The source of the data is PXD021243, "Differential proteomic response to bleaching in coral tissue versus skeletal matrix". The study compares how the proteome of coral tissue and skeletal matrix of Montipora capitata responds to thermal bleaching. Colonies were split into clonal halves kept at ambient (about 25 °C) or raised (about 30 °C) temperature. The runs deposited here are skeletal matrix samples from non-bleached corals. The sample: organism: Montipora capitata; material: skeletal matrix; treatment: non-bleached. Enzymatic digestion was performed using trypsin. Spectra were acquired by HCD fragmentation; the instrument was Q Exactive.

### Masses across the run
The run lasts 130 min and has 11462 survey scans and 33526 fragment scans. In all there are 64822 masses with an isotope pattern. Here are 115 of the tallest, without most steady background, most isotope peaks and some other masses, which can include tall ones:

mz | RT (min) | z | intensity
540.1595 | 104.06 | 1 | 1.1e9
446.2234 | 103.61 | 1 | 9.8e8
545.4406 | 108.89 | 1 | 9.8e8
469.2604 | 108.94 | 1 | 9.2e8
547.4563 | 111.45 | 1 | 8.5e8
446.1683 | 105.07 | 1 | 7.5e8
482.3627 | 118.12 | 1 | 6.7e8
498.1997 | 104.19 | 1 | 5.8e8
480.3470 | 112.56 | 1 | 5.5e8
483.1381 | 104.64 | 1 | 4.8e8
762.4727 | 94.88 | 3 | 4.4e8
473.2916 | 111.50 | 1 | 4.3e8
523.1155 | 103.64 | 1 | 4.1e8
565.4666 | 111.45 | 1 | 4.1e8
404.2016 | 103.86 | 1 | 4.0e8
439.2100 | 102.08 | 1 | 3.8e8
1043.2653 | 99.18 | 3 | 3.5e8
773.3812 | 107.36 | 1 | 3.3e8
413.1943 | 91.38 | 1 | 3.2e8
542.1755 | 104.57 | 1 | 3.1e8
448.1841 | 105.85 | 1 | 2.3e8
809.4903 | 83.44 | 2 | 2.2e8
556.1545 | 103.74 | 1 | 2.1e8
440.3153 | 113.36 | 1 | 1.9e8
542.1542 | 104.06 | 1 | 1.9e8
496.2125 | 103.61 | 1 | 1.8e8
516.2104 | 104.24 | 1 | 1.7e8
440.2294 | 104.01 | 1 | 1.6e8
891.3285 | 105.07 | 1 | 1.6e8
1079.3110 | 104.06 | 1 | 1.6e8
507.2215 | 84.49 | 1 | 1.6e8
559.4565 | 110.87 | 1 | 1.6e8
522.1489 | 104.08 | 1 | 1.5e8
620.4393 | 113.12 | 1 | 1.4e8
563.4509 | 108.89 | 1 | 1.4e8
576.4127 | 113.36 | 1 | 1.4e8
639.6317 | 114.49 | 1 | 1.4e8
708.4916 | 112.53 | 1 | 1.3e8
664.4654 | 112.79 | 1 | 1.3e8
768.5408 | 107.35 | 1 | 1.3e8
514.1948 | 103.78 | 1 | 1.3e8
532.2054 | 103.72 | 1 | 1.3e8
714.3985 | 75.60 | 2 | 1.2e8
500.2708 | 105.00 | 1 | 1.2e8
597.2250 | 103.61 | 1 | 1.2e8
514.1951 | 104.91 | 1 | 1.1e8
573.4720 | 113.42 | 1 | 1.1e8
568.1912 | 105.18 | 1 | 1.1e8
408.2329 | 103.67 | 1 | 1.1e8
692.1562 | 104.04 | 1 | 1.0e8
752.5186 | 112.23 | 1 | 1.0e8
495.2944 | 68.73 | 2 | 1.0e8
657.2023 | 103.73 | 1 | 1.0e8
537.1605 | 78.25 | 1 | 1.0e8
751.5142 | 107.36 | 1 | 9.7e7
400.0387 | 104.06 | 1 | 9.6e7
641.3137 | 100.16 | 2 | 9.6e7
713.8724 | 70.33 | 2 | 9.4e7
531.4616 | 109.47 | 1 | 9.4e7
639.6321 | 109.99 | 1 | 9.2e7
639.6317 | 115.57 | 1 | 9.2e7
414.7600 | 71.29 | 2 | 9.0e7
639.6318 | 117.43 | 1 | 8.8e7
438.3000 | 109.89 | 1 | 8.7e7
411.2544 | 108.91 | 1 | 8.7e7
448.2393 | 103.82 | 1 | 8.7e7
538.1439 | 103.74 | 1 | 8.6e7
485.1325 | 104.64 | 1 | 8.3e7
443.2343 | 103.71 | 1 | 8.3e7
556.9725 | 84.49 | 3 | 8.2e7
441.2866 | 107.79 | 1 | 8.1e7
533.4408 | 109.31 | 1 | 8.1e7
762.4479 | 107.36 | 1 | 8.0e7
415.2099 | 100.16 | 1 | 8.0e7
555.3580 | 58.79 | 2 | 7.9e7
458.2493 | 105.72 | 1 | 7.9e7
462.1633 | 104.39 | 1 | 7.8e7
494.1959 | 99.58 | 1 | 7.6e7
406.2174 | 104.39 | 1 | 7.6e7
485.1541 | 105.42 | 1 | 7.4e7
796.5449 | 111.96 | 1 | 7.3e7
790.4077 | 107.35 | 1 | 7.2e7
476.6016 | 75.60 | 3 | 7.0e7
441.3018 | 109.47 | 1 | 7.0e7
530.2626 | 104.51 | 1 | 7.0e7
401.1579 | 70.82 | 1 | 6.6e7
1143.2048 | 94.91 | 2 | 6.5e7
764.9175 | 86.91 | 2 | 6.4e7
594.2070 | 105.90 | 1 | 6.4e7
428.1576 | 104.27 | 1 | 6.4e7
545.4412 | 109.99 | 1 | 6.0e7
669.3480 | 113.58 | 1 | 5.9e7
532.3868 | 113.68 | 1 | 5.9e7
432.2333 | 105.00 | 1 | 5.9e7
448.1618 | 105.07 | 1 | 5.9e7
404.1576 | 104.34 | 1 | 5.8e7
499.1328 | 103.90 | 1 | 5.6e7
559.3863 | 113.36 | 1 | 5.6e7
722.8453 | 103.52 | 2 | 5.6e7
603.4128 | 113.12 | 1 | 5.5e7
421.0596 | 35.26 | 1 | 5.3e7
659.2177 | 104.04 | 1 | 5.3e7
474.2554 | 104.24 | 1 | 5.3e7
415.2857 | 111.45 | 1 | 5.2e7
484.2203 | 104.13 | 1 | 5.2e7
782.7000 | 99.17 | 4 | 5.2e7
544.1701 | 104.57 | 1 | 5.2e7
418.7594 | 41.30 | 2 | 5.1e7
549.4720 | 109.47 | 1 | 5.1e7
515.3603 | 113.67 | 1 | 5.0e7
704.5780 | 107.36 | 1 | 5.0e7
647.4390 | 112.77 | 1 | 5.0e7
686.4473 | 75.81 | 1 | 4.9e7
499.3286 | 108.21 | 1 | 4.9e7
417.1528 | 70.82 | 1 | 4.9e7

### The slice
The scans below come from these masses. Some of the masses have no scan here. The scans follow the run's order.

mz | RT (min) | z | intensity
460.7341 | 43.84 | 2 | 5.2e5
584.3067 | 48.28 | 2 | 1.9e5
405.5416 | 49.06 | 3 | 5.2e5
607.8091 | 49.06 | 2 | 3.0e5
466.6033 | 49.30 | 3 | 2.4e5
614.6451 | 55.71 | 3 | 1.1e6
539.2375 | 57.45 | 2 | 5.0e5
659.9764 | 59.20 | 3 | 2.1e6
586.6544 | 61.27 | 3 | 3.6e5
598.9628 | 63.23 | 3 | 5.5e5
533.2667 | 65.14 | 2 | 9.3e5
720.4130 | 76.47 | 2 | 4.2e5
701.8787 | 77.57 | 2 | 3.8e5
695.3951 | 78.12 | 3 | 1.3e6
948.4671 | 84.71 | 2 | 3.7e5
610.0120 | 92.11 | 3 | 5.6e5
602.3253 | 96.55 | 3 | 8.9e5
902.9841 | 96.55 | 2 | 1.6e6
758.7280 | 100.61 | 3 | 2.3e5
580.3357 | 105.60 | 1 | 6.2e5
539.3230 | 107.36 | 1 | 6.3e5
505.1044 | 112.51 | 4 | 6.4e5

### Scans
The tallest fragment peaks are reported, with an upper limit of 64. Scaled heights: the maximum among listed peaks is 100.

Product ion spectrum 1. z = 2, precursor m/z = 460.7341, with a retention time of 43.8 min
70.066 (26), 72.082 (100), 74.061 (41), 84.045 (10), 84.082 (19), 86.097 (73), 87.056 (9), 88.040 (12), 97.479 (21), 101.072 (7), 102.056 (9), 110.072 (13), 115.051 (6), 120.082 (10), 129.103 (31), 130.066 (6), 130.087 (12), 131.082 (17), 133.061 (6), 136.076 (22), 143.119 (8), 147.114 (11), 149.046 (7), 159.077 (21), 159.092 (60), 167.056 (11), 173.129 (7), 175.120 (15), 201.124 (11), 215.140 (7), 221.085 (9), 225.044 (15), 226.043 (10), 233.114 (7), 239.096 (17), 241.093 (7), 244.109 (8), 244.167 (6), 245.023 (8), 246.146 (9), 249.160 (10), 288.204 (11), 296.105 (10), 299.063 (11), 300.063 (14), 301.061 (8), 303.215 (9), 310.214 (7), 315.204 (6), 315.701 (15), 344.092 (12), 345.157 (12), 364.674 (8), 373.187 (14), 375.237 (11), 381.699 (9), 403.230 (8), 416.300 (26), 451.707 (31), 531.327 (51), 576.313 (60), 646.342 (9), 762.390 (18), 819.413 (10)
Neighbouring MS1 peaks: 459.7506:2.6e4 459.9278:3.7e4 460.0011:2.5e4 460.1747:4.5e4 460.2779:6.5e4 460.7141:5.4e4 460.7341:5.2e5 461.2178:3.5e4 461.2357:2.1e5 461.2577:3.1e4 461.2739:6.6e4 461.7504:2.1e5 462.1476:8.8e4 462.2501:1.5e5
Candidate peptides:
* TGWNSVTR (0.95)
Peak annotations:
72.082 → immonium V
74.061 → a1
87.056 → immonium N
131.082 → a2
159.077 → b2
159.092 → immonium W
175.120 → y1
345.157 → b3
373.187 → y6-NH3^2
375.237 → y3
381.699 → y6^2
576.313 → y5
762.390 → y6
819.413 → y7

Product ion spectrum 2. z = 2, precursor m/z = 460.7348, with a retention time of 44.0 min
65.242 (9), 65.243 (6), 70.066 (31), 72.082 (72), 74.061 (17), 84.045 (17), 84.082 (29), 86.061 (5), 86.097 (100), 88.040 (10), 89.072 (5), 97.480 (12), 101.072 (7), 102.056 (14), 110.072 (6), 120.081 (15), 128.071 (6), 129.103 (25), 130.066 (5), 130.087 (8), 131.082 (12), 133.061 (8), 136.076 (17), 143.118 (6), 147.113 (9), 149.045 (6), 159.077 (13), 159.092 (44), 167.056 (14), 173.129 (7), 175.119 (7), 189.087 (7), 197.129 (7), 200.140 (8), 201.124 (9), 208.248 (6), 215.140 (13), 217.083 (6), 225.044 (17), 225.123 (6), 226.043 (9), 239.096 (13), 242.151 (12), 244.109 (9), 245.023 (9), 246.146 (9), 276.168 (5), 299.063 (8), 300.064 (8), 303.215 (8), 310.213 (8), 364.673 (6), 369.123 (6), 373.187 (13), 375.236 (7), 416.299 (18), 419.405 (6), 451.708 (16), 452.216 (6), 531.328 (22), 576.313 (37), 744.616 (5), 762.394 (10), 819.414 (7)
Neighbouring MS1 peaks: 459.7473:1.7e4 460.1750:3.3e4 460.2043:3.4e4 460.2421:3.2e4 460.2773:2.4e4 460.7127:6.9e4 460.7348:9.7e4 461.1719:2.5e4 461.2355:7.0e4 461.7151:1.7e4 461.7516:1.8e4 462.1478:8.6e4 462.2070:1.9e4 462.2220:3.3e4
The same precursor as scan 1 and at about the same time. Shared peaks include that scan's b2, y1, y3, y5, y6 and y7.
Candidate peptides:
* TGWNSVTR (0.85)
* anything else (0.15)
Peak annotations:
72.082 → immonium V
74.061 → a1
131.082 → a2
159.077 → b2
159.092 → immonium W
175.119 → y1
276.168 → y2
373.187 → y6-NH3^2
375.236 → y3
576.313 → y5
762.394 → y6
819.414 → y7

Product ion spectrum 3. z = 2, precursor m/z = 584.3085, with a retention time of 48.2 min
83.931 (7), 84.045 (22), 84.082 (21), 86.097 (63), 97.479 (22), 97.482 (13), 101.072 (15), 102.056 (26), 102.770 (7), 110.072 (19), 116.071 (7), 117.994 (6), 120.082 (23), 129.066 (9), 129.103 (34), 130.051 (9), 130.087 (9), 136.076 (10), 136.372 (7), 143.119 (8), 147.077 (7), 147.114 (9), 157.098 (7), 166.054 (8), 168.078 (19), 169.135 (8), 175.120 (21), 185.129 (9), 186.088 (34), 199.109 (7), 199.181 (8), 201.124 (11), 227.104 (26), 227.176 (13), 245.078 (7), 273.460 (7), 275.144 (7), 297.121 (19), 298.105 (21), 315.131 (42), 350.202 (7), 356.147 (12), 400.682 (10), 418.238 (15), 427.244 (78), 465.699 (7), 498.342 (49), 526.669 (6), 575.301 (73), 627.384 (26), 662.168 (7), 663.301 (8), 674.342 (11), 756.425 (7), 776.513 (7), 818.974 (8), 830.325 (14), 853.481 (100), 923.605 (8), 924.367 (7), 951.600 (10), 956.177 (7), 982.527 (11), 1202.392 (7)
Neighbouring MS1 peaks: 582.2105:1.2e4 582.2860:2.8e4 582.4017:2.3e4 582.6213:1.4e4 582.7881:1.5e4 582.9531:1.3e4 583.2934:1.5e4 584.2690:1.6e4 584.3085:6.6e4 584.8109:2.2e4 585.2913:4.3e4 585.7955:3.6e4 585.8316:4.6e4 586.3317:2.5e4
Candidate peptides:
* QGEPEEPIIR (0.99)
Peak annotations:
84.045 → immonium E-H2O
86.097 → immonium L/I
101.072 → a1
102.056 → immonium E
168.078 → b2-H2O
175.120 → y1
186.088 → b2
199.109 → int EP-CO
199.181 → int II-CO
227.104 → int EP
227.176 → int II
297.121 → b3-H2O
298.105 → b3-NH3
315.131 → b3
356.147 → int EPE
418.238 → y7-H2O^2
427.244 → y7^2
498.342 → y4
575.301 → precursor-H2O^2
627.384 → y5
756.425 → y6
853.481 → y7
982.527 → y8

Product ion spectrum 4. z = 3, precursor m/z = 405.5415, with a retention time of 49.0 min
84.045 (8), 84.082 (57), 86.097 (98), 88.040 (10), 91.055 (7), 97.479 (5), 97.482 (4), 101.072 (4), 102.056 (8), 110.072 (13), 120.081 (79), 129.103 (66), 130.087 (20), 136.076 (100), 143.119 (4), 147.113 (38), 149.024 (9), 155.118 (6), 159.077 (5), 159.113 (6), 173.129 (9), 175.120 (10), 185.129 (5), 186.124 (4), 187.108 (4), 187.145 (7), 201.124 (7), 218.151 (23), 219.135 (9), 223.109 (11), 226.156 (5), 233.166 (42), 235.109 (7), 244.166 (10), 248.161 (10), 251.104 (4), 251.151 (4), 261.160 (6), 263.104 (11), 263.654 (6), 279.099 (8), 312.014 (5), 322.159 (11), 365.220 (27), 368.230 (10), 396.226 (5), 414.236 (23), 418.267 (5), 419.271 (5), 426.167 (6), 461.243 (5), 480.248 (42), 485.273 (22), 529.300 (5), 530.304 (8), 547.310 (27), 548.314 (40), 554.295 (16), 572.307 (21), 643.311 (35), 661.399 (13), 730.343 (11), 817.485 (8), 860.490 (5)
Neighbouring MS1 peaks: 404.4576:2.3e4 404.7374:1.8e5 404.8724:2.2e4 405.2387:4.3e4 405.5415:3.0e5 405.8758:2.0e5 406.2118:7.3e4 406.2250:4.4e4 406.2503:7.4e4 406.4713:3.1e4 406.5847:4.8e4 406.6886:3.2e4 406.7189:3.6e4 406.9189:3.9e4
Candidate peptides:
* KLGDASYN[Deamidated]FAK (0.99)
Peak annotations:
84.082 → immonium K-NH3
86.097 → immonium L/I
88.040 → immonium D
120.081 → immonium F
129.103 → y1-H2O
130.087 → y1-NH3
136.076 → immonium Y
147.113 → y1
159.077 → int AS
201.124 → y2-NH3
218.151 → y2
223.109 → int SY-CO
235.109 → int N[Deamidated]F-CO
251.104 → int SY
263.104 → int N[Deamidated]F
279.099 → int YN[Deamidated]
322.159 → y5^2
365.220 → y3
396.226 → b4-H2O
414.236 → b4
426.167 → int YN[Deamidated]F
480.248 → y4
485.273 → b5
554.295 → b6-H2O
572.307 → b6
643.311 → y5
730.343 → y6

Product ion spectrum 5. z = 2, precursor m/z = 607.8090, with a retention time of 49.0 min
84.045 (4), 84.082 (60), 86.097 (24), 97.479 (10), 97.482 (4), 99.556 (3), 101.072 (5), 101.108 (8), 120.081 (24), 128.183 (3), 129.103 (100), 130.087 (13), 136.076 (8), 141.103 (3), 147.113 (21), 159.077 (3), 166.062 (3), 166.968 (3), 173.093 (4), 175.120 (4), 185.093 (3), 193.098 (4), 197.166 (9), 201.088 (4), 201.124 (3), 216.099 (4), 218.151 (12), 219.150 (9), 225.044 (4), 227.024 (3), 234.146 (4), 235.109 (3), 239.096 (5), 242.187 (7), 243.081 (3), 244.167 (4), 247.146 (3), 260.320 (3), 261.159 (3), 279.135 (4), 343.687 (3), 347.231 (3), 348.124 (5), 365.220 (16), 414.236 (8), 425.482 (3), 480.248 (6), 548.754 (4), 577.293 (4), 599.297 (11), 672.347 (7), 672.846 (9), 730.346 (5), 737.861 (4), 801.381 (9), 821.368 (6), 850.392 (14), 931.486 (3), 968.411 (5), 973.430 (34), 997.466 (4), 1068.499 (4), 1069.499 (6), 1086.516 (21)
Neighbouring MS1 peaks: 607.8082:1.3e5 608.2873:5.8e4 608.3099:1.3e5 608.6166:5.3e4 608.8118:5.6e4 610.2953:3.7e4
The same neutral mass as scan 4, at another charge and at about the same time. Recurring here: that scan's b4, y1, y2, y3, y4 and y6.
Candidate peptides:
* KLGDASYN[Deamidated]FAK (0.99)
Peak annotations:
84.082 → immonium K-NH3
86.097 → immonium L/I
101.108 → a1
120.081 → immonium F
129.103 → y1-H2O
130.087 → y1-NH3
136.076 → immonium Y
147.113 → y1
159.077 → int AS
201.124 → y2-NH3
218.151 → y2
242.187 → b2
365.220 → y3
414.236 → b4
480.248 → y4
599.297 → precursor-NH3^2
730.346 → y6
801.381 → y7
850.392 → b8
973.430 → y9
997.466 → b9
1068.499 → b10
1086.516 → y10

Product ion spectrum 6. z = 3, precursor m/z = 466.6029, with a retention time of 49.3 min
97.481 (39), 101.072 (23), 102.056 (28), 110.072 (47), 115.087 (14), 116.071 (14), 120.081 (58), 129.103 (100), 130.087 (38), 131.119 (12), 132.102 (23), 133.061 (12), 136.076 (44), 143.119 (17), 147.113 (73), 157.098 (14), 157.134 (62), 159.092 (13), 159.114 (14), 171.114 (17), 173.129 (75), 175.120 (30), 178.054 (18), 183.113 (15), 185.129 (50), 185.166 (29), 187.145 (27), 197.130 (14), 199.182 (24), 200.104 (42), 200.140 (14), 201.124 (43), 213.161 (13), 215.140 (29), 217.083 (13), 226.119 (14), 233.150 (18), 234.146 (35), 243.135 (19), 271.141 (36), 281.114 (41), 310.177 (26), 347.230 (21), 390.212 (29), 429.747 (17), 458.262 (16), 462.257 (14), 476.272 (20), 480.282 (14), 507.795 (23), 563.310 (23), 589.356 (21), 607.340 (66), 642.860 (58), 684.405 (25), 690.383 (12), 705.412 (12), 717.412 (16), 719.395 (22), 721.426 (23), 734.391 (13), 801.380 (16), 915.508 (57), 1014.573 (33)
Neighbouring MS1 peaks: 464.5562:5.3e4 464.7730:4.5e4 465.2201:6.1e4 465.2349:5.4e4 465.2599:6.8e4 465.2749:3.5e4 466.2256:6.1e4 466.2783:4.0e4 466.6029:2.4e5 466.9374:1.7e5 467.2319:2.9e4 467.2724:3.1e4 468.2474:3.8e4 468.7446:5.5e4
Candidate peptides:
* IAAQVGHAAVGLYK (0.99)
Peak annotations:
101.072 → immonium Q
110.072 → immonium H
129.103 → y1-H2O
130.087 → y1-NH3
136.076 → immonium Y
147.113 → y1
157.134 → a2
185.129 → b2
271.141 → int AAQ
310.177 → y2
429.747 → y8^2
458.262 → y9^2
480.282 → y4
507.795 → y10^2
563.310 → y11-NH3^2
607.340 → y12^2
642.860 → y13^2
721.426 → y7
915.508 → y9
1014.573 → y10

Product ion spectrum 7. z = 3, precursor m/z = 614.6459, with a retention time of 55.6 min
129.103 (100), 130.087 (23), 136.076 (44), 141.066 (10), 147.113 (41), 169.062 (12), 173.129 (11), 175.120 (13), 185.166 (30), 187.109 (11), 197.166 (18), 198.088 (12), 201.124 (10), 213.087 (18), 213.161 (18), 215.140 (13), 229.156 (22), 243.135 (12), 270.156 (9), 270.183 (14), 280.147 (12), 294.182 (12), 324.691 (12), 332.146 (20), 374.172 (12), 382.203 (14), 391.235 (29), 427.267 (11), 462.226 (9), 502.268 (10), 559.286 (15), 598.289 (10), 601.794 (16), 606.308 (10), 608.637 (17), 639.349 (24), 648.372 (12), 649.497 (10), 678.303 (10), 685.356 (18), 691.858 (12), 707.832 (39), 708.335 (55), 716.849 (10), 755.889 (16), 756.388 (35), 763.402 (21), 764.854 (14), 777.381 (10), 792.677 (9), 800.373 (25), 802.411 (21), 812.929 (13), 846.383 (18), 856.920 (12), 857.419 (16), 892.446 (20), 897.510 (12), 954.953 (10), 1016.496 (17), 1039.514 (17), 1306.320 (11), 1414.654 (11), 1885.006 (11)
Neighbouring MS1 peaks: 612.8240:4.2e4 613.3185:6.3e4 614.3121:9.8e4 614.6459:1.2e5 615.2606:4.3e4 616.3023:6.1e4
Candidate peptides:
* KIANPDYFEDKEPFK isolated at M+1 (0.99)
Peak annotations:
129.103 → y1-H2O
130.087 → y1-NH3
136.076 → immonium Y
147.113 → y1
294.182 → y2
324.691 → y5^2
374.172 → int EPF
382.203 → y6^2
391.235 → y3
427.267 → b4
502.268 → y4-H2O
601.794 → y9^2
608.637 → precursor-NH3^3
639.349 → b6
648.372 → y5
707.832 → y11^2
708.335 → y11^2 iso1
716.849 → b12-H2O^2
763.402 → y6
764.854 → y12^2
800.373 → y13^2
802.411 → b7
856.920 → y14^2
857.419 → y14^2 iso1
892.446 → y7
1039.514 → y8
1414.654 → y11

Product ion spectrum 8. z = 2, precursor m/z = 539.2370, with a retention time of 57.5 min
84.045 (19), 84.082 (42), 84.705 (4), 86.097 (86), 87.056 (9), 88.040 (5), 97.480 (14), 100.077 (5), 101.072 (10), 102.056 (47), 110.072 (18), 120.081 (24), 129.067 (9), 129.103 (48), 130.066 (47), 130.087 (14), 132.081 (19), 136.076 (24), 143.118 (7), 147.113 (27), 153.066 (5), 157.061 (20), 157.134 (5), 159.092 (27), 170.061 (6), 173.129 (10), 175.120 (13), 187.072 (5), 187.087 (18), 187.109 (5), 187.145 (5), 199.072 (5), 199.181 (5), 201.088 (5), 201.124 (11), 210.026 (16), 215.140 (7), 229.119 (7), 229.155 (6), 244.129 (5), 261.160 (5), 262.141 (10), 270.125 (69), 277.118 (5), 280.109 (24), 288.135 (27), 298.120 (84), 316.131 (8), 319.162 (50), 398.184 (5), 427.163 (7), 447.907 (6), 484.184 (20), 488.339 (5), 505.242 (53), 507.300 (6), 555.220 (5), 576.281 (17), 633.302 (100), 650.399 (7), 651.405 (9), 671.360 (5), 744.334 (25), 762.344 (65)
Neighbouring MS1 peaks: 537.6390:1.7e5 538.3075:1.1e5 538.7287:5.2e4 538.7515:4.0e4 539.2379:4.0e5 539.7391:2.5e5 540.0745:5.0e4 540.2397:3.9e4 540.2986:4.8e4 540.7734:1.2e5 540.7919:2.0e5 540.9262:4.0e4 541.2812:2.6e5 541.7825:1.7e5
Candidate peptides:
* EWEGAWGDK (0.99)
Peak annotations:
84.045 → immonium E-H2O
84.082 → immonium K-NH3
88.040 → immonium D
101.072 → int GA-CO
102.056 → a1
129.067 → int GA
129.103 → y1-H2O
130.087 → y1-NH3
147.113 → y1
159.092 → immonium W
187.072 → int EG
244.129 → y2-H2O
262.141 → y2
288.135 → a2
298.120 → b2-H2O
316.131 → b2
319.162 → y3
427.163 → b3-H2O
484.184 → b4-H2O
505.242 → y4
555.220 → b5-H2O
576.281 → y5
633.302 → y6
744.334 → y7-H2O
762.344 → y7

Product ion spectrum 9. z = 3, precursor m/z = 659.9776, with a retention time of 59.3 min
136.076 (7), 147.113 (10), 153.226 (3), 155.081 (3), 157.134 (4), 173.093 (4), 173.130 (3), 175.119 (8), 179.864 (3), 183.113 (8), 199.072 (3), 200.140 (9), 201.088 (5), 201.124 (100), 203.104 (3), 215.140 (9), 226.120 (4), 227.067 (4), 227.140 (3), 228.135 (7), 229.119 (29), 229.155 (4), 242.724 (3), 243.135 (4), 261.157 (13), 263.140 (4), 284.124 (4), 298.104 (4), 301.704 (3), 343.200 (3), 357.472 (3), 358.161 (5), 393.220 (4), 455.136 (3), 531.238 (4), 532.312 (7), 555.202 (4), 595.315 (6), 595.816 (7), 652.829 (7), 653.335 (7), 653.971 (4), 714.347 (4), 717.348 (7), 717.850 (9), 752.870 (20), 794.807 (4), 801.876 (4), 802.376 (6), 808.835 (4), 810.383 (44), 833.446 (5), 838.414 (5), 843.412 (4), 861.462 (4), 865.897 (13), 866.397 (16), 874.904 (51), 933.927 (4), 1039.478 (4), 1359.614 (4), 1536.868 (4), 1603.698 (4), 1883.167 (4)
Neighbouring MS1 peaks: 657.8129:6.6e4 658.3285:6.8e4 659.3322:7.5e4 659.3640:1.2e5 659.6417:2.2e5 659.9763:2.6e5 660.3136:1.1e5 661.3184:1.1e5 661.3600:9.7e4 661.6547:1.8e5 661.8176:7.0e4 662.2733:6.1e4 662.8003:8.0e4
Candidate peptides:
* DLEDAEDRAETAESALNK isolated at M+1 (0.99)
Peak annotations:
147.113 → y1
155.081 → int TA-H2O
173.093 → int TA
200.140 → int LN-CO
201.088 → int AE
201.124 → a2
215.140 → int LE-CO
228.135 → int LN
229.119 → b2
243.135 → int LE
261.157 → y2
358.161 → b3
532.312 → y5
595.315 → y11^2
595.816 → y11^2 iso1
652.829 → y12^2
653.335 → y12^2 iso1
653.971 → precursor-NH3^3
717.348 → y13^2
717.850 → y13^2 iso1
752.870 → y14^2
801.876 → y15-NH3^2
802.376 → y15-NH3^2 iso1
810.383 → y15^2
833.446 → y8
865.897 → y16-H2O^2
866.397 → y16-NH3^2
874.904 → y16^2

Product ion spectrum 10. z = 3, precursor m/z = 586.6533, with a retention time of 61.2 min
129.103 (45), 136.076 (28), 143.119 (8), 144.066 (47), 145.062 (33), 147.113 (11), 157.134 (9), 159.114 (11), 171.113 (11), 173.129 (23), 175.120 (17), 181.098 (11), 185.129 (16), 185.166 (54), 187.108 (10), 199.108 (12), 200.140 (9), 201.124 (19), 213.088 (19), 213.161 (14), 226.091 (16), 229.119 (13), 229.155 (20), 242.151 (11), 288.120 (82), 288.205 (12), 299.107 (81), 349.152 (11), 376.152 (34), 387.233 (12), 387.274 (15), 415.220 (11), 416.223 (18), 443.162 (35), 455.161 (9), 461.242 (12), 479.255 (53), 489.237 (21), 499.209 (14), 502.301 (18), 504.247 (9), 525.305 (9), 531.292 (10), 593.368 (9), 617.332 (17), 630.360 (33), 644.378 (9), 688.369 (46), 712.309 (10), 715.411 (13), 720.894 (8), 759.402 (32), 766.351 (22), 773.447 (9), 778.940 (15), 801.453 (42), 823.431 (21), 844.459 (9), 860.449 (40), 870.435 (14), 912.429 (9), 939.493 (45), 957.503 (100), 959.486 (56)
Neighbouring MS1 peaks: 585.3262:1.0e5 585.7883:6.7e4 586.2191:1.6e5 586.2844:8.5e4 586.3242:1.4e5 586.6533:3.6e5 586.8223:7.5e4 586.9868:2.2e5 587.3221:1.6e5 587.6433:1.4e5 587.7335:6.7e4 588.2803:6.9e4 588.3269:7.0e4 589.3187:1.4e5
Candidate peptides:
* IAKPDYLPTEQDVLR (0.99)
Peak annotations:
136.076 → immonium Y
157.134 → a2
175.120 → y1
185.129 → b2
288.205 → y2
376.152 → int PDY
387.274 → y3
479.255 → y8^2
489.237 → int PDYL
502.301 → y4
504.247 → int KPDY
525.305 → b5
617.332 → y10^2
630.360 → y5
688.369 → b6
759.402 → y6
801.453 → b7
860.449 → y7
939.493 → y8-H2O
957.503 → y8

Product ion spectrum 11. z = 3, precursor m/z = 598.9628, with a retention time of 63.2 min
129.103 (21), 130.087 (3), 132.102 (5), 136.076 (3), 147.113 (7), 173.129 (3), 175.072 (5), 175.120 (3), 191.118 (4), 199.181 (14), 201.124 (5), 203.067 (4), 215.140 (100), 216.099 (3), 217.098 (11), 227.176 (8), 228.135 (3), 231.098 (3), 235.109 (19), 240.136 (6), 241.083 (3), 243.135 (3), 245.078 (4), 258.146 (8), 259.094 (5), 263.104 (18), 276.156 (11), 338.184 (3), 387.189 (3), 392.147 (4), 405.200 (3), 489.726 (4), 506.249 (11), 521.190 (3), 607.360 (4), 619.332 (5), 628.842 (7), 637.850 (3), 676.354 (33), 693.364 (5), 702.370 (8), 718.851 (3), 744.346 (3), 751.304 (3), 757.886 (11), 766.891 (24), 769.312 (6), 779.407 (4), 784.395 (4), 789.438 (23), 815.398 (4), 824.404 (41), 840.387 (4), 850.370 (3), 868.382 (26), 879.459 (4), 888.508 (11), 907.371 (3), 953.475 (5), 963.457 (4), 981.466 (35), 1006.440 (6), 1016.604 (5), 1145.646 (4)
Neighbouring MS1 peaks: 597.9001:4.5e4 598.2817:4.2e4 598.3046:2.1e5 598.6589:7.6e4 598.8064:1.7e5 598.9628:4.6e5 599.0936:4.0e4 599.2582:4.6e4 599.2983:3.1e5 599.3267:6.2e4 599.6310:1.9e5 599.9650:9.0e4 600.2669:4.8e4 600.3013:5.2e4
Candidate peptides:
* FDEEEEKVIGLTEEK (0.99)
Peak annotations:
129.103 → y1-H2O
130.087 → y1-NH3
147.113 → y1
215.140 → int LT
231.098 → int TE
235.109 → a2
241.083 → int EE-H2O
245.078 → int DE
258.146 → y2-H2O
259.094 → int EE
263.104 → b2
276.156 → y2
387.189 → y3-H2O
392.147 → b3
405.200 → y3
506.249 → y4
521.190 → b4
619.332 → y5
628.842 → y11-H2O^2
637.850 → y11^2
676.354 → y6
693.364 → y12-H2O^2
702.370 → y12^2
757.886 → y13-H2O^2
766.891 → y13^2
789.438 → y7
815.398 → y14-H2O^2
824.404 → y14^2
888.508 → y8
907.371 → b7
1006.440 → b8
1016.604 → y9
1145.646 → y10

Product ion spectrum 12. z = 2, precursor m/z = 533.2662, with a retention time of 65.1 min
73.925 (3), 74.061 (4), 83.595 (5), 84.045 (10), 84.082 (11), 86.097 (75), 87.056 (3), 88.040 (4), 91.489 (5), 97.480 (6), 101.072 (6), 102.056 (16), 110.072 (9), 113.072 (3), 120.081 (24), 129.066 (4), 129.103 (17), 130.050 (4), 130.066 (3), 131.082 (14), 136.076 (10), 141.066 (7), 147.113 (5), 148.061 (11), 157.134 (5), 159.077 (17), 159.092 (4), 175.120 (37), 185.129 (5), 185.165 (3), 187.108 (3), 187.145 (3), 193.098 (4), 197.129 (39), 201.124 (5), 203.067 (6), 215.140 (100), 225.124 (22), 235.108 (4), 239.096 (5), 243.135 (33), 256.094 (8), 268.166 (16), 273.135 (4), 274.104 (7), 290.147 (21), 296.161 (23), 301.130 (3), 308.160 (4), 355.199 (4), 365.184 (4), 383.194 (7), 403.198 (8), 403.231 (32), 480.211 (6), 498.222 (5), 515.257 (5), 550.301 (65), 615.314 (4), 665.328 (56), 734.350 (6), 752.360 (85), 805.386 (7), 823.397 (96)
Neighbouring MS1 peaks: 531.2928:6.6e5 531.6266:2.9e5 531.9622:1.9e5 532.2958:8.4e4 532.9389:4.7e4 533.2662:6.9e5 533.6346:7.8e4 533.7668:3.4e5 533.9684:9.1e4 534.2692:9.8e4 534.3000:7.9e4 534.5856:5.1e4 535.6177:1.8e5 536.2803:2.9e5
Candidate peptides:
* ELASDFLDR (0.99)
Peak annotations:
84.045 → immonium E-H2O
86.097 → immonium L/I
88.040 → immonium D
102.056 → a1
120.081 → immonium F
131.082 → int AS-CO
141.066 → int AS-H2O
157.134 → int LA-CO
159.077 → int AS
175.120 → y1
185.129 → int LA
203.067 → int SD
215.140 → a2
225.124 → b2-H2O
243.135 → b2
256.094 → int ASD-H2O
274.104 → int ASD
290.147 → y2
296.161 → b3-H2O
383.194 → b4-H2O
403.198 → y7-H2O^2
403.231 → y3
498.222 → b5-H2O
550.301 → y4
665.328 → y5
734.350 → y6-H2O
752.360 → y6
805.386 → y7-H2O
823.397 → y7

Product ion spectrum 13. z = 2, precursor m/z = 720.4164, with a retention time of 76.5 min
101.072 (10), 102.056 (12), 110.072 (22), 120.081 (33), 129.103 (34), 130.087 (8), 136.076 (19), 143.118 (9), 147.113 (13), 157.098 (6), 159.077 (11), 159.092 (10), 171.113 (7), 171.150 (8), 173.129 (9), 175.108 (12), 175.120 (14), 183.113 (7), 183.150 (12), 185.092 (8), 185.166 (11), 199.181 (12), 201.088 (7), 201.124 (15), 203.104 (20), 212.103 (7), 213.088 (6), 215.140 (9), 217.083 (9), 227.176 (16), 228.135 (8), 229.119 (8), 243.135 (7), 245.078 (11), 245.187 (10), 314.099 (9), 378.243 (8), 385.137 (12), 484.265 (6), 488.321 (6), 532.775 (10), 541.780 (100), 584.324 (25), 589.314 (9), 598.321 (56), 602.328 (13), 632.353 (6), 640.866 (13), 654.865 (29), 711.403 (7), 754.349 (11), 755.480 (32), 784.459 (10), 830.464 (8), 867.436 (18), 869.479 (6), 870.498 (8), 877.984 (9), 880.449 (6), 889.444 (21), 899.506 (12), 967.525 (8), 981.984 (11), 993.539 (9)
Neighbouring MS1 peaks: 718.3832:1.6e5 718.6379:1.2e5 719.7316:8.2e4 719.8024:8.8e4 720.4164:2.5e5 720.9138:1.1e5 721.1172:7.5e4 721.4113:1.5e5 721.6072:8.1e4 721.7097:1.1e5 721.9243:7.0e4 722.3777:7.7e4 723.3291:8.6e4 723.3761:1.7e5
Candidate peptides: not identified

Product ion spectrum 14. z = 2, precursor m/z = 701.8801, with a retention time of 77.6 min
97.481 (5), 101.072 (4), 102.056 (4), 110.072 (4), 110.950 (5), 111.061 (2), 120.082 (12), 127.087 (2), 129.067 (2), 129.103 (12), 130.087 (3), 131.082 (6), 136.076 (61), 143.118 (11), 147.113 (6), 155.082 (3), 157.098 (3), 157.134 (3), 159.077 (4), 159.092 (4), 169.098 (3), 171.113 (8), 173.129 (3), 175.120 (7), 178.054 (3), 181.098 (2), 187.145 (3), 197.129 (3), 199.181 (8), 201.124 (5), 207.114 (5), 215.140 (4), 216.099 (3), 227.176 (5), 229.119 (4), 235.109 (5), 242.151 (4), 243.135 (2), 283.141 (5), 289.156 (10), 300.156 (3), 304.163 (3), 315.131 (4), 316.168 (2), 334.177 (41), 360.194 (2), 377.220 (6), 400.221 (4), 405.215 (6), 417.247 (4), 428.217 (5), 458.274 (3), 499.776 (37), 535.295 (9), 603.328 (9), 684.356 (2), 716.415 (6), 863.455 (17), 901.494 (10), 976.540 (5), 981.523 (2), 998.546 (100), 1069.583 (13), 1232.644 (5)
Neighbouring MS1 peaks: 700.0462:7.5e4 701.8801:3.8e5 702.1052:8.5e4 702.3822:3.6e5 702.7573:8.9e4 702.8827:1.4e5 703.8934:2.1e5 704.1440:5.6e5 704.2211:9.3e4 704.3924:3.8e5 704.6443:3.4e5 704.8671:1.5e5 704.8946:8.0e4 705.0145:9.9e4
Candidate peptides:
* GLYAPGQLWLER (0.99)
Peak annotations:
101.072 → immonium Q
102.056 → immonium E
127.087 → int PG-CO
136.076 → immonium Y
143.118 → a2
155.082 → int PG
159.092 → immonium W
169.098 → int AP
171.113 → b2
175.120 → y1
207.114 → int YA-CO
215.140 → int LE-CO
235.109 → int YA
242.151 → int QL
243.135 → int LE
283.141 → int PGQ
304.163 → y2
316.168 → b3-H2O
334.177 → b3
377.220 → a4
400.221 → y3-NH3
405.215 → b4
417.247 → y3
499.776 → y8^2
535.295 → y9^2
603.328 → y4
716.415 → y5
901.494 → y7
981.523 → y8-NH3
998.546 → y8
1069.583 → y9
1232.644 → y10

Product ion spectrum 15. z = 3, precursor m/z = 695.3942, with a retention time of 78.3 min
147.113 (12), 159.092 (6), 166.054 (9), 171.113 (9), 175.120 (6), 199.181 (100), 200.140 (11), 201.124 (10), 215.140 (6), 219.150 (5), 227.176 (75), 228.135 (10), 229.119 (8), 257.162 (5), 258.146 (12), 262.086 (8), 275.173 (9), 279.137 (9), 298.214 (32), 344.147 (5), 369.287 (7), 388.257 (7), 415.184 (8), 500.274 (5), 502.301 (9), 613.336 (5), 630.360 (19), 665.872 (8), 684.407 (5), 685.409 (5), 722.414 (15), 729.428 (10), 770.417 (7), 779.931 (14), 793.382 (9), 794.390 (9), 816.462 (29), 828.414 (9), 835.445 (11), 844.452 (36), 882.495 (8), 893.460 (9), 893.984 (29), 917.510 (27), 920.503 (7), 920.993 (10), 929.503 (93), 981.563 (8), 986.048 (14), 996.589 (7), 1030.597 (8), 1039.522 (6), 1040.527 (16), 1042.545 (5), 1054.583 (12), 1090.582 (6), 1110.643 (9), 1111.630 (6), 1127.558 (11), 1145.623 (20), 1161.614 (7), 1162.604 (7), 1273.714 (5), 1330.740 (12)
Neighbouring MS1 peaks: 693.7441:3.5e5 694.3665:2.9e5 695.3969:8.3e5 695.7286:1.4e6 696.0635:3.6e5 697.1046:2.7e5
Candidate peptides:
* LLALEDVGKDLTSVQNLQK (0.99)
Peak annotations:
147.113 → y1
199.181 → a2
200.140 → int VQ-CO
201.124 → int DL-CO
215.140 → int LT
227.176 → b2
228.135 → int VQ
229.119 → int DL
257.162 → y2-H2O
258.146 → y2-NH3
275.173 → y2
298.214 → b3
344.147 → int EDV
388.257 → y3
502.301 → y4
613.336 → y5-NH3
630.360 → y5
665.872 → y12^2
729.428 → y6
816.462 → y7
893.984 → y16^2
917.510 → y8
920.503 → y17-H2O^2
920.993 → y17-NH3^2
929.503 → y17^2
986.048 → y18^2
1030.597 → y9
1054.583 → b10
1145.623 → y10
1273.714 → y11
1330.740 → y12

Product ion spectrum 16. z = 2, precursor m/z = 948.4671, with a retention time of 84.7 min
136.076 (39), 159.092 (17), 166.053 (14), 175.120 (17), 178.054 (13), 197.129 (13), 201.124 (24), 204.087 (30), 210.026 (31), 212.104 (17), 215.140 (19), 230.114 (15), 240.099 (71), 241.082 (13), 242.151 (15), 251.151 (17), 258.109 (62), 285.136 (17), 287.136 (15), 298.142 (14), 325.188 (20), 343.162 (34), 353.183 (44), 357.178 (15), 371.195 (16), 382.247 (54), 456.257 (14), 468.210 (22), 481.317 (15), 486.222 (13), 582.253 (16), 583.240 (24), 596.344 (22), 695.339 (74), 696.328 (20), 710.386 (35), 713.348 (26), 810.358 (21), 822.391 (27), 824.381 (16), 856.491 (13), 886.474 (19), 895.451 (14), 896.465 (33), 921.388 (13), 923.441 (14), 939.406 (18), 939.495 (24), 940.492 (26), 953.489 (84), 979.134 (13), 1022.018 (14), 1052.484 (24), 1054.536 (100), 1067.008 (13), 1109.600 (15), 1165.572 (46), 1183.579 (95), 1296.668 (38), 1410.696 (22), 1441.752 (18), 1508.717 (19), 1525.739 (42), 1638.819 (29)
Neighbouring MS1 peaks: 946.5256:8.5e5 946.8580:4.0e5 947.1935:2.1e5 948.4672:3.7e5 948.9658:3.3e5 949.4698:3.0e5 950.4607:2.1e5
Candidate peptides:
* EQLDNLETGWNDVHIL (0.99)
Peak annotations:
159.092 → immonium W
230.114 → a2
240.099 → b2-H2O
241.082 → b2-NH3
242.151 → int QL
251.151 → int HI
258.109 → b2
343.162 → int LDN
353.183 → b3-H2O
357.178 → int QLD
371.195 → b3
382.247 → y3
468.210 → b4-H2O
481.317 → y4
486.222 → b4
582.253 → b5-H2O
583.240 → b5-NH3
596.344 → y5
695.339 → b6-H2O
696.328 → b6-NH3
710.386 → y6
713.348 → b6
824.381 → b7-H2O
896.465 → y7
953.489 → y8
1054.536 → y9
1165.572 → y10-H2O
1183.579 → y10
1296.668 → y11
1410.696 → y12
1508.717 → y13-NH3
1525.739 → y13
1638.819 → y14

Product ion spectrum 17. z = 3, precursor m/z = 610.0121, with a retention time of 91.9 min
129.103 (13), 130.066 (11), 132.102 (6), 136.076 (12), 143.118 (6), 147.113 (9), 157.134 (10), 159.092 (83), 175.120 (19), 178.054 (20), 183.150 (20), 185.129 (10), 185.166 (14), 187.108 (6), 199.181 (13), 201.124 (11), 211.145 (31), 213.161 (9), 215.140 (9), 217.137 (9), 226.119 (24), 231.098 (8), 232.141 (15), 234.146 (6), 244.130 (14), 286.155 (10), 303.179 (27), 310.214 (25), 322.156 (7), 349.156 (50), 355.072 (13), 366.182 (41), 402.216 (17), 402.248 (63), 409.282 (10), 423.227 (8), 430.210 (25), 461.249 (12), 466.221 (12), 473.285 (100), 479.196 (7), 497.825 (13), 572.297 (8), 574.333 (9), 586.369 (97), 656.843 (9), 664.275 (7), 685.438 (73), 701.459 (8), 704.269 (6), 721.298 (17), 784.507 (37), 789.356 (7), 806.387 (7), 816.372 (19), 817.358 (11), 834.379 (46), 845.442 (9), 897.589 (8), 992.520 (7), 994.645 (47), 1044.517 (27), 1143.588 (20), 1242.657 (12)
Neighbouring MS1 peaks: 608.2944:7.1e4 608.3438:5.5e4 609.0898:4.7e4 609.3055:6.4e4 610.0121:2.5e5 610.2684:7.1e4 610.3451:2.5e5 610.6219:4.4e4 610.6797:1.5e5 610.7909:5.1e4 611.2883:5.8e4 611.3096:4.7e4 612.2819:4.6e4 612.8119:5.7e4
Candidate peptides:
* WYEGQGVPLIVIAVAGR (0.45)
* WYEGQGVPLVIIAVAGR (0.30)
* anything else (0.25)
Peak annotations for the leading candidate:
136.076 → immonium Y
157.134 → int IA-CO
159.092 → immonium W
175.120 → y1
183.150 → int PL-CO
185.129 → int IA
185.166 → int IV-CO
211.145 → int PL
213.161 → int IV
232.141 → y2
286.155 → y3-NH3
303.179 → y3
310.214 → int VPL
322.156 → a2
402.248 → y4
473.285 → y5
479.196 → b3
586.369 → y6
664.275 → b5
685.438 → y7
704.269 → b6-NH3
721.298 → b6
1143.588 → b10
1242.657 → b11

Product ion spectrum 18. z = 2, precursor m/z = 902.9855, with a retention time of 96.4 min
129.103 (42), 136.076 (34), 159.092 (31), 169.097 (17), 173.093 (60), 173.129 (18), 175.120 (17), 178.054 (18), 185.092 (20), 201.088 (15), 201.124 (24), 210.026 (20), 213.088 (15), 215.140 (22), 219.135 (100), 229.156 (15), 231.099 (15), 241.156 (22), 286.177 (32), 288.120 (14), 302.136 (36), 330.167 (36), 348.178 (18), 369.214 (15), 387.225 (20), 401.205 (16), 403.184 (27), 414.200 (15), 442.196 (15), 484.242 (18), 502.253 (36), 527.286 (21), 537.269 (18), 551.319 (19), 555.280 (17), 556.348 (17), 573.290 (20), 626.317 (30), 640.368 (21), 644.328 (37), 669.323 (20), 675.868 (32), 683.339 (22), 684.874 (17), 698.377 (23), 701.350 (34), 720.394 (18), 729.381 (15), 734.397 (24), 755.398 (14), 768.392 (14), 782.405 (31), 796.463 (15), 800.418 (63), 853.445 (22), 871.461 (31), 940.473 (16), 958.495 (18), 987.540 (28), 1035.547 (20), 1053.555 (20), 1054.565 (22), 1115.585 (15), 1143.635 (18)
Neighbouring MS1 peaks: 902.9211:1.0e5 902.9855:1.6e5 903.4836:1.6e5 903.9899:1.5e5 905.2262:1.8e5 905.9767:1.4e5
Candidate peptides:
* TAITDAAGVASLLTTAETV (0.99)
Peak annotations:
173.093 → b2
201.088 → int AE
201.124 → y2-H2O
213.088 → int ET-H2O
215.140 → int IT
219.135 → y2
231.099 → int ET
286.177 → b3
288.120 → int TDA
302.136 → int TAE
330.167 → y3-H2O
348.178 → y3
369.214 → b4-H2O
387.225 → b4
401.205 → y4-H2O
403.184 → int TTAE
484.242 → b5-H2O
502.253 → b5
555.280 → b6-H2O
573.290 → b6
626.317 → b7-H2O
644.328 → b7
683.339 → b8-H2O
701.350 → b8
734.397 → y7
782.405 → b9-H2O
800.418 → b9
853.445 → b10-H2O
871.461 → b10
940.473 → b11-H2O
958.495 → b11
987.540 → y10-H2O
1053.555 → b12-H2O
1054.565 → b12-H2O iso1
1143.635 → y12-H2O

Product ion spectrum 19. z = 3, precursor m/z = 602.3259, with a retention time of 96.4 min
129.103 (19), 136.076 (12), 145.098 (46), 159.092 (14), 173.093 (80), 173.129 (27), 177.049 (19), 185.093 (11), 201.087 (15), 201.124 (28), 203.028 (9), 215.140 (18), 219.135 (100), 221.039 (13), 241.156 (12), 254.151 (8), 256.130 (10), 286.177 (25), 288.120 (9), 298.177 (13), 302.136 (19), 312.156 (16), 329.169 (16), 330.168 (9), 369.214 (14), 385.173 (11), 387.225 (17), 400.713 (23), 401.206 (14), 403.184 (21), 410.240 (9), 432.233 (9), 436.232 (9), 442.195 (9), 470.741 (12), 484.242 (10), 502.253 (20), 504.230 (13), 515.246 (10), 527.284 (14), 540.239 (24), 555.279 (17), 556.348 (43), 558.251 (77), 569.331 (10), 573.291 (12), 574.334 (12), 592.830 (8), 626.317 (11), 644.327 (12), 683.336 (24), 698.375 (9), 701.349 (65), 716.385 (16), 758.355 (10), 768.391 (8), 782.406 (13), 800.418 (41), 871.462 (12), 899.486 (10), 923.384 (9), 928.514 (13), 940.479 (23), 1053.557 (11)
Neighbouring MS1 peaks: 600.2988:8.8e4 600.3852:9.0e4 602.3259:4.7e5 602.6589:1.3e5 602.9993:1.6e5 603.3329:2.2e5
The same neutral mass as scan 18, in a different charge state and at about the same time. Recurring here: scan 18's b4, b5, b6, b7, b8, b9, b10 and y2.
Candidate peptides:
* TAITDAAGVASLLTTAETV (0.99)
Peak annotations:
145.098 → a2
173.093 → b2
201.087 → int AE
201.124 → y2-H2O
215.140 → int IT
219.135 → y2
286.177 → b3
288.120 → int TDA
302.136 → int TAE
330.168 → y3-H2O
369.214 → b4-H2O
387.225 → b4
401.206 → y4-H2O
403.184 → int TTAE
484.242 → b5-H2O
502.253 → b5
555.279 → b6-H2O
573.291 → b6
626.317 → b7-H2O
644.327 → b7
683.336 → b8-H2O
701.349 → b8
716.385 → y7-H2O
782.406 → b9-H2O
800.418 → b9
871.462 → b10
940.479 → b11-H2O
1053.557 → b12-H2O

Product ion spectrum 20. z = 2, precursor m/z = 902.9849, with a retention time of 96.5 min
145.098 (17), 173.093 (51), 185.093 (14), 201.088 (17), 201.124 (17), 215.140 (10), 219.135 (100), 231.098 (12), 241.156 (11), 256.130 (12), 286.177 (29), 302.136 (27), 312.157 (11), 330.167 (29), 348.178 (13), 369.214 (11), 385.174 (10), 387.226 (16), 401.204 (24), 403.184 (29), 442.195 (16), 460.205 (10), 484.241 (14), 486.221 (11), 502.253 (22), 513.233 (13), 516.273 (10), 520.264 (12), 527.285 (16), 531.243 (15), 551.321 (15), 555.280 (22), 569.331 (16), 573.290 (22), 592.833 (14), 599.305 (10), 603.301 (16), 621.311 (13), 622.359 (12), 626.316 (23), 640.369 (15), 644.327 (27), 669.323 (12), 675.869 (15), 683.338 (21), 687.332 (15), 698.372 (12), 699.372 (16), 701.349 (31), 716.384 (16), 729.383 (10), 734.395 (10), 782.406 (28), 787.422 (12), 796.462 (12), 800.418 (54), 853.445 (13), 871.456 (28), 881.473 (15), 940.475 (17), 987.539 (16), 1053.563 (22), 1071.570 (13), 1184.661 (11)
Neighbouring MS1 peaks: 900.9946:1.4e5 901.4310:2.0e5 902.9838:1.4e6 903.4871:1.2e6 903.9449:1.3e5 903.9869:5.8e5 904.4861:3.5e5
The same neutral mass as scan 19, in a different charge state and at about the same time. Recurring here: that scan's b4, b5, b6, b7, b8, b9, b10 and y2.
Candidate peptides:
* TAITDAAGVASLLTTAETV (0.99)
Peak annotations:
145.098 → a2
173.093 → b2
201.088 → int AE
201.124 → y2-H2O
215.140 → int IT
219.135 → y2
231.098 → int ET
286.177 → b3
302.136 → int TAE
330.167 → y3-H2O
348.178 → y3
369.214 → b4-H2O
387.226 → b4
401.204 → y4-H2O
403.184 → int TTAE
484.241 → b5-H2O
502.253 → b5
520.264 → y5
555.280 → b6-H2O
573.290 → b6
603.301 → y6-H2O
621.311 → y6
626.316 → b7-H2O
644.327 → b7
683.338 → b8-H2O
701.349 → b8
716.384 → y7-H2O
734.395 → y7
782.406 → b9-H2O
800.418 → b9
853.445 → b10-H2O
871.456 → b10
940.475 → b11-H2O
987.539 → y10-H2O
1053.563 → b12-H2O
1071.570 → b12
1184.661 → b13

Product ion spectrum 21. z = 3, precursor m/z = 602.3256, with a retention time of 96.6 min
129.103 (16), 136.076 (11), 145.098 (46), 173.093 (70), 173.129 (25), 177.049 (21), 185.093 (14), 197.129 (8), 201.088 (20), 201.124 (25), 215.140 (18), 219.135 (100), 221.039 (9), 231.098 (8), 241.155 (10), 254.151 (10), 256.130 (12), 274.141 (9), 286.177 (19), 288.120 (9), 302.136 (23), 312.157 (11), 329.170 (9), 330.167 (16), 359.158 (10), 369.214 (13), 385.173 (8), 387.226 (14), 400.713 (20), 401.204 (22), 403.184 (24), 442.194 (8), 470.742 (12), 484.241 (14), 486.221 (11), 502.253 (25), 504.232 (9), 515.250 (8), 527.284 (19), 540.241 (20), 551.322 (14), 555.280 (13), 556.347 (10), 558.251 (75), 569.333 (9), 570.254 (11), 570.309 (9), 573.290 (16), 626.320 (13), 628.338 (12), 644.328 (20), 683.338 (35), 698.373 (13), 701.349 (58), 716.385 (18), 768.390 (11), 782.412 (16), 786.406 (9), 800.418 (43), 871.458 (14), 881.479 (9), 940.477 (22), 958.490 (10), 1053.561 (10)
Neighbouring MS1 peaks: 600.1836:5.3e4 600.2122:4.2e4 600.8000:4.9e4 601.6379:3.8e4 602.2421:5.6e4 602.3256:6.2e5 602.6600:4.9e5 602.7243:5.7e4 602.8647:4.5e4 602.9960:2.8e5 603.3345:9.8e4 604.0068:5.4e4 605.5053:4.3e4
The same neutral mass as scan 20, at another charge and at about the same time. Recurring here: scan 20's b4, b5, b6, b7, b8, b9, b10 and y2.
Candidate peptides:
* TAITDAAGVASLLTTAETV (0.99)
Peak annotations:
145.098 → a2
173.093 → b2
197.129 → int IT-H2O
201.088 → int AE
201.124 → y2-H2O
215.140 → int IT
219.135 → y2
231.098 → int ET
256.130 → int TTA-H2O
274.141 → int TTA
286.177 → b3
288.120 → int TDA
302.136 → int TAE
330.167 → y3-H2O
359.158 → int TDAA
369.214 → b4-H2O
387.226 → b4
401.204 → y4-H2O
403.184 → int TTAE
484.241 → b5-H2O
502.253 → b5
555.280 → b6-H2O
573.290 → b6
626.320 → b7-H2O
644.328 → b7
683.338 → b8-H2O
701.349 → b8
716.385 → y7-H2O
782.412 → b9-H2O
800.418 → b9
871.458 → b10
940.477 → b11-H2O
958.490 → b11
1053.561 → b12-H2O

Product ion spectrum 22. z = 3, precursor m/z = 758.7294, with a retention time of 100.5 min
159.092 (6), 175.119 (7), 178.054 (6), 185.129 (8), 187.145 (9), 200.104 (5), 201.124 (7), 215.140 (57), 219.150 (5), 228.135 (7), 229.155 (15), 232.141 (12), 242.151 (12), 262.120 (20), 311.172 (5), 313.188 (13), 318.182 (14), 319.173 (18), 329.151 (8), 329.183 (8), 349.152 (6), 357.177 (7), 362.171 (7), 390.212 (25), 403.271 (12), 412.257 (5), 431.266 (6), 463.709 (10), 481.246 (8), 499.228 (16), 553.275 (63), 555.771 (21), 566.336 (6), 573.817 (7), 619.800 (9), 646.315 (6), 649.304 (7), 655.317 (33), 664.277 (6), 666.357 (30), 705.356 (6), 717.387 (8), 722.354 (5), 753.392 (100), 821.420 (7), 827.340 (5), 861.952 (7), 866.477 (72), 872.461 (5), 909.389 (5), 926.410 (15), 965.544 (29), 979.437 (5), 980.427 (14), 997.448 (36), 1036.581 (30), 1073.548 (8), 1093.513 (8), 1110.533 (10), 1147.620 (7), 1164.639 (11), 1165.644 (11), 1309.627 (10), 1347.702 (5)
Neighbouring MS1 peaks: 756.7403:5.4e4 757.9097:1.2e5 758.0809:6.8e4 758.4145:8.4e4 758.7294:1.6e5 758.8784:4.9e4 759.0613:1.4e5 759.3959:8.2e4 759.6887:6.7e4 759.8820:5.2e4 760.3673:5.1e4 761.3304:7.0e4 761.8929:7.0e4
Candidate peptides:
* FNSPAM[Oxidation]YVAIQAVLSLYASGR (0.98)
Peak annotations:
175.119 → y1
185.129 → int AI
200.104 → int QA
201.124 → int LS
232.141 → y2
242.151 → int IQ
262.120 → b2
313.188 → int AIQ
319.173 → y3
349.152 → b3
390.212 → y4
412.257 → int VAIQ
499.228 → b5-H2O
553.275 → y5
573.817 → y11-H2O^2
649.304 → int PAM[Oxidation]YVA
664.277 → b6
666.357 → y6
753.392 → y7
827.340 → b7
866.477 → y8
909.389 → b8-NH3
926.410 → b8
965.544 → y9
979.437 → b9-H2O
980.427 → b9-NH3
997.448 → b9
1036.581 → y10
1093.513 → b10-NH3
1110.533 → b10
1147.620 → y11-NH3
1164.639 → y11
1165.644 → y11 iso1
1309.627 → b12

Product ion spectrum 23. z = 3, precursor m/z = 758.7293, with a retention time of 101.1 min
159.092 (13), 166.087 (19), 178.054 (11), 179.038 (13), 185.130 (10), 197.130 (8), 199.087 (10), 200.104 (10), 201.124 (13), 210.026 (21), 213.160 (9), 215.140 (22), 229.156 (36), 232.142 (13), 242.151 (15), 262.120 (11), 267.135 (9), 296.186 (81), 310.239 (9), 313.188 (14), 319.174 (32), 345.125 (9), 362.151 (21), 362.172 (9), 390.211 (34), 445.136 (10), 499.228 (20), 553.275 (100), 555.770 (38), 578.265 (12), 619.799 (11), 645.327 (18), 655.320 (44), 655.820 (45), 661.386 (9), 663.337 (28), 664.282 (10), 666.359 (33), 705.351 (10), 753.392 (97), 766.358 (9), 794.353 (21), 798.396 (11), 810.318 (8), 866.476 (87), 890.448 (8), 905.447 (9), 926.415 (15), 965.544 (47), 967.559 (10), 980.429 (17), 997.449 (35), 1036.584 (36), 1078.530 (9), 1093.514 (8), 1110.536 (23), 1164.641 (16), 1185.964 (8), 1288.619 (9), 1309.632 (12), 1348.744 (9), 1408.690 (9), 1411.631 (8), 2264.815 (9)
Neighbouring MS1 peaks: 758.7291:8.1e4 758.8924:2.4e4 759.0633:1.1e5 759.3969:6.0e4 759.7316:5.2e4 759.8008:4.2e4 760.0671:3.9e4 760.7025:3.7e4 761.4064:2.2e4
Same precursor as scan 22. Recurring here: scan 22's y4, y5, y6, y7, y8, y9, y10 and y11.
Candidate peptides:
* FNSPAM[Oxidation]YVAIQAVLSLYASGR (0.98)
Peak annotations:
185.130 → int AI
200.104 → int QA
201.124 → int LS
213.160 → int VL
232.142 → y2
242.151 → int IQ
262.120 → b2
313.188 → int AIQ
319.174 → y3
390.211 → y4
499.228 → b5-H2O
553.275 → y5
578.265 → int PAM[Oxidation]YV
664.282 → b6
666.359 → y6
753.392 → y7
810.318 → b7-NH3
866.476 → y8
926.415 → b8
965.544 → y9
980.429 → b9-NH3
997.449 → b9
1036.584 → y10
1093.514 → b10-NH3
1110.536 → b10
1164.641 → y11
1309.632 → b12
1408.690 → b13

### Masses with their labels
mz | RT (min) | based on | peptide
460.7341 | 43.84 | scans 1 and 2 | TGWNSVTR
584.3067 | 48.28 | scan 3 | QGEPEEPIIR
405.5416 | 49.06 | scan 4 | KLGDASYN[Deamidated]FAK
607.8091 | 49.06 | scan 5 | KLGDASYN[Deamidated]FAK
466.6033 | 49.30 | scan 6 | IAAQVGHAAVGLYK
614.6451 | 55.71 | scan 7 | KIANPDYFEDKEPFK isolated at M+1
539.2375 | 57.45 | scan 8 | EWEGAWGDK
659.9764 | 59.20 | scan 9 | DLEDAEDRAETAESALNK isolated at M+1
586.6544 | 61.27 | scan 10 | IAKPDYLPTEQDVLR
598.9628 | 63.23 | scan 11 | FDEEEEKVIGLTEEK
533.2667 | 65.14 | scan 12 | ELASDFLDR
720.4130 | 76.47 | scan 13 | unassigned
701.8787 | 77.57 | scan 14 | GLYAPGQLWLER
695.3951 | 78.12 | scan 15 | LLALEDVGKDLTSVQNLQK
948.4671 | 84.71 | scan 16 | EQLDNLETGWNDVHIL
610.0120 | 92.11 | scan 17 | WYEGQGVPLIVIAVAGR (only a guess)
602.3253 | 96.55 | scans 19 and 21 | TAITDAAGVASLLTTAETV
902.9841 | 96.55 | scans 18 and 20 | TAITDAAGVASLLTTAETV
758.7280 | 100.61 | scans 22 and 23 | FNSPAM[Oxidation]YVAIQAVLSLYASGR
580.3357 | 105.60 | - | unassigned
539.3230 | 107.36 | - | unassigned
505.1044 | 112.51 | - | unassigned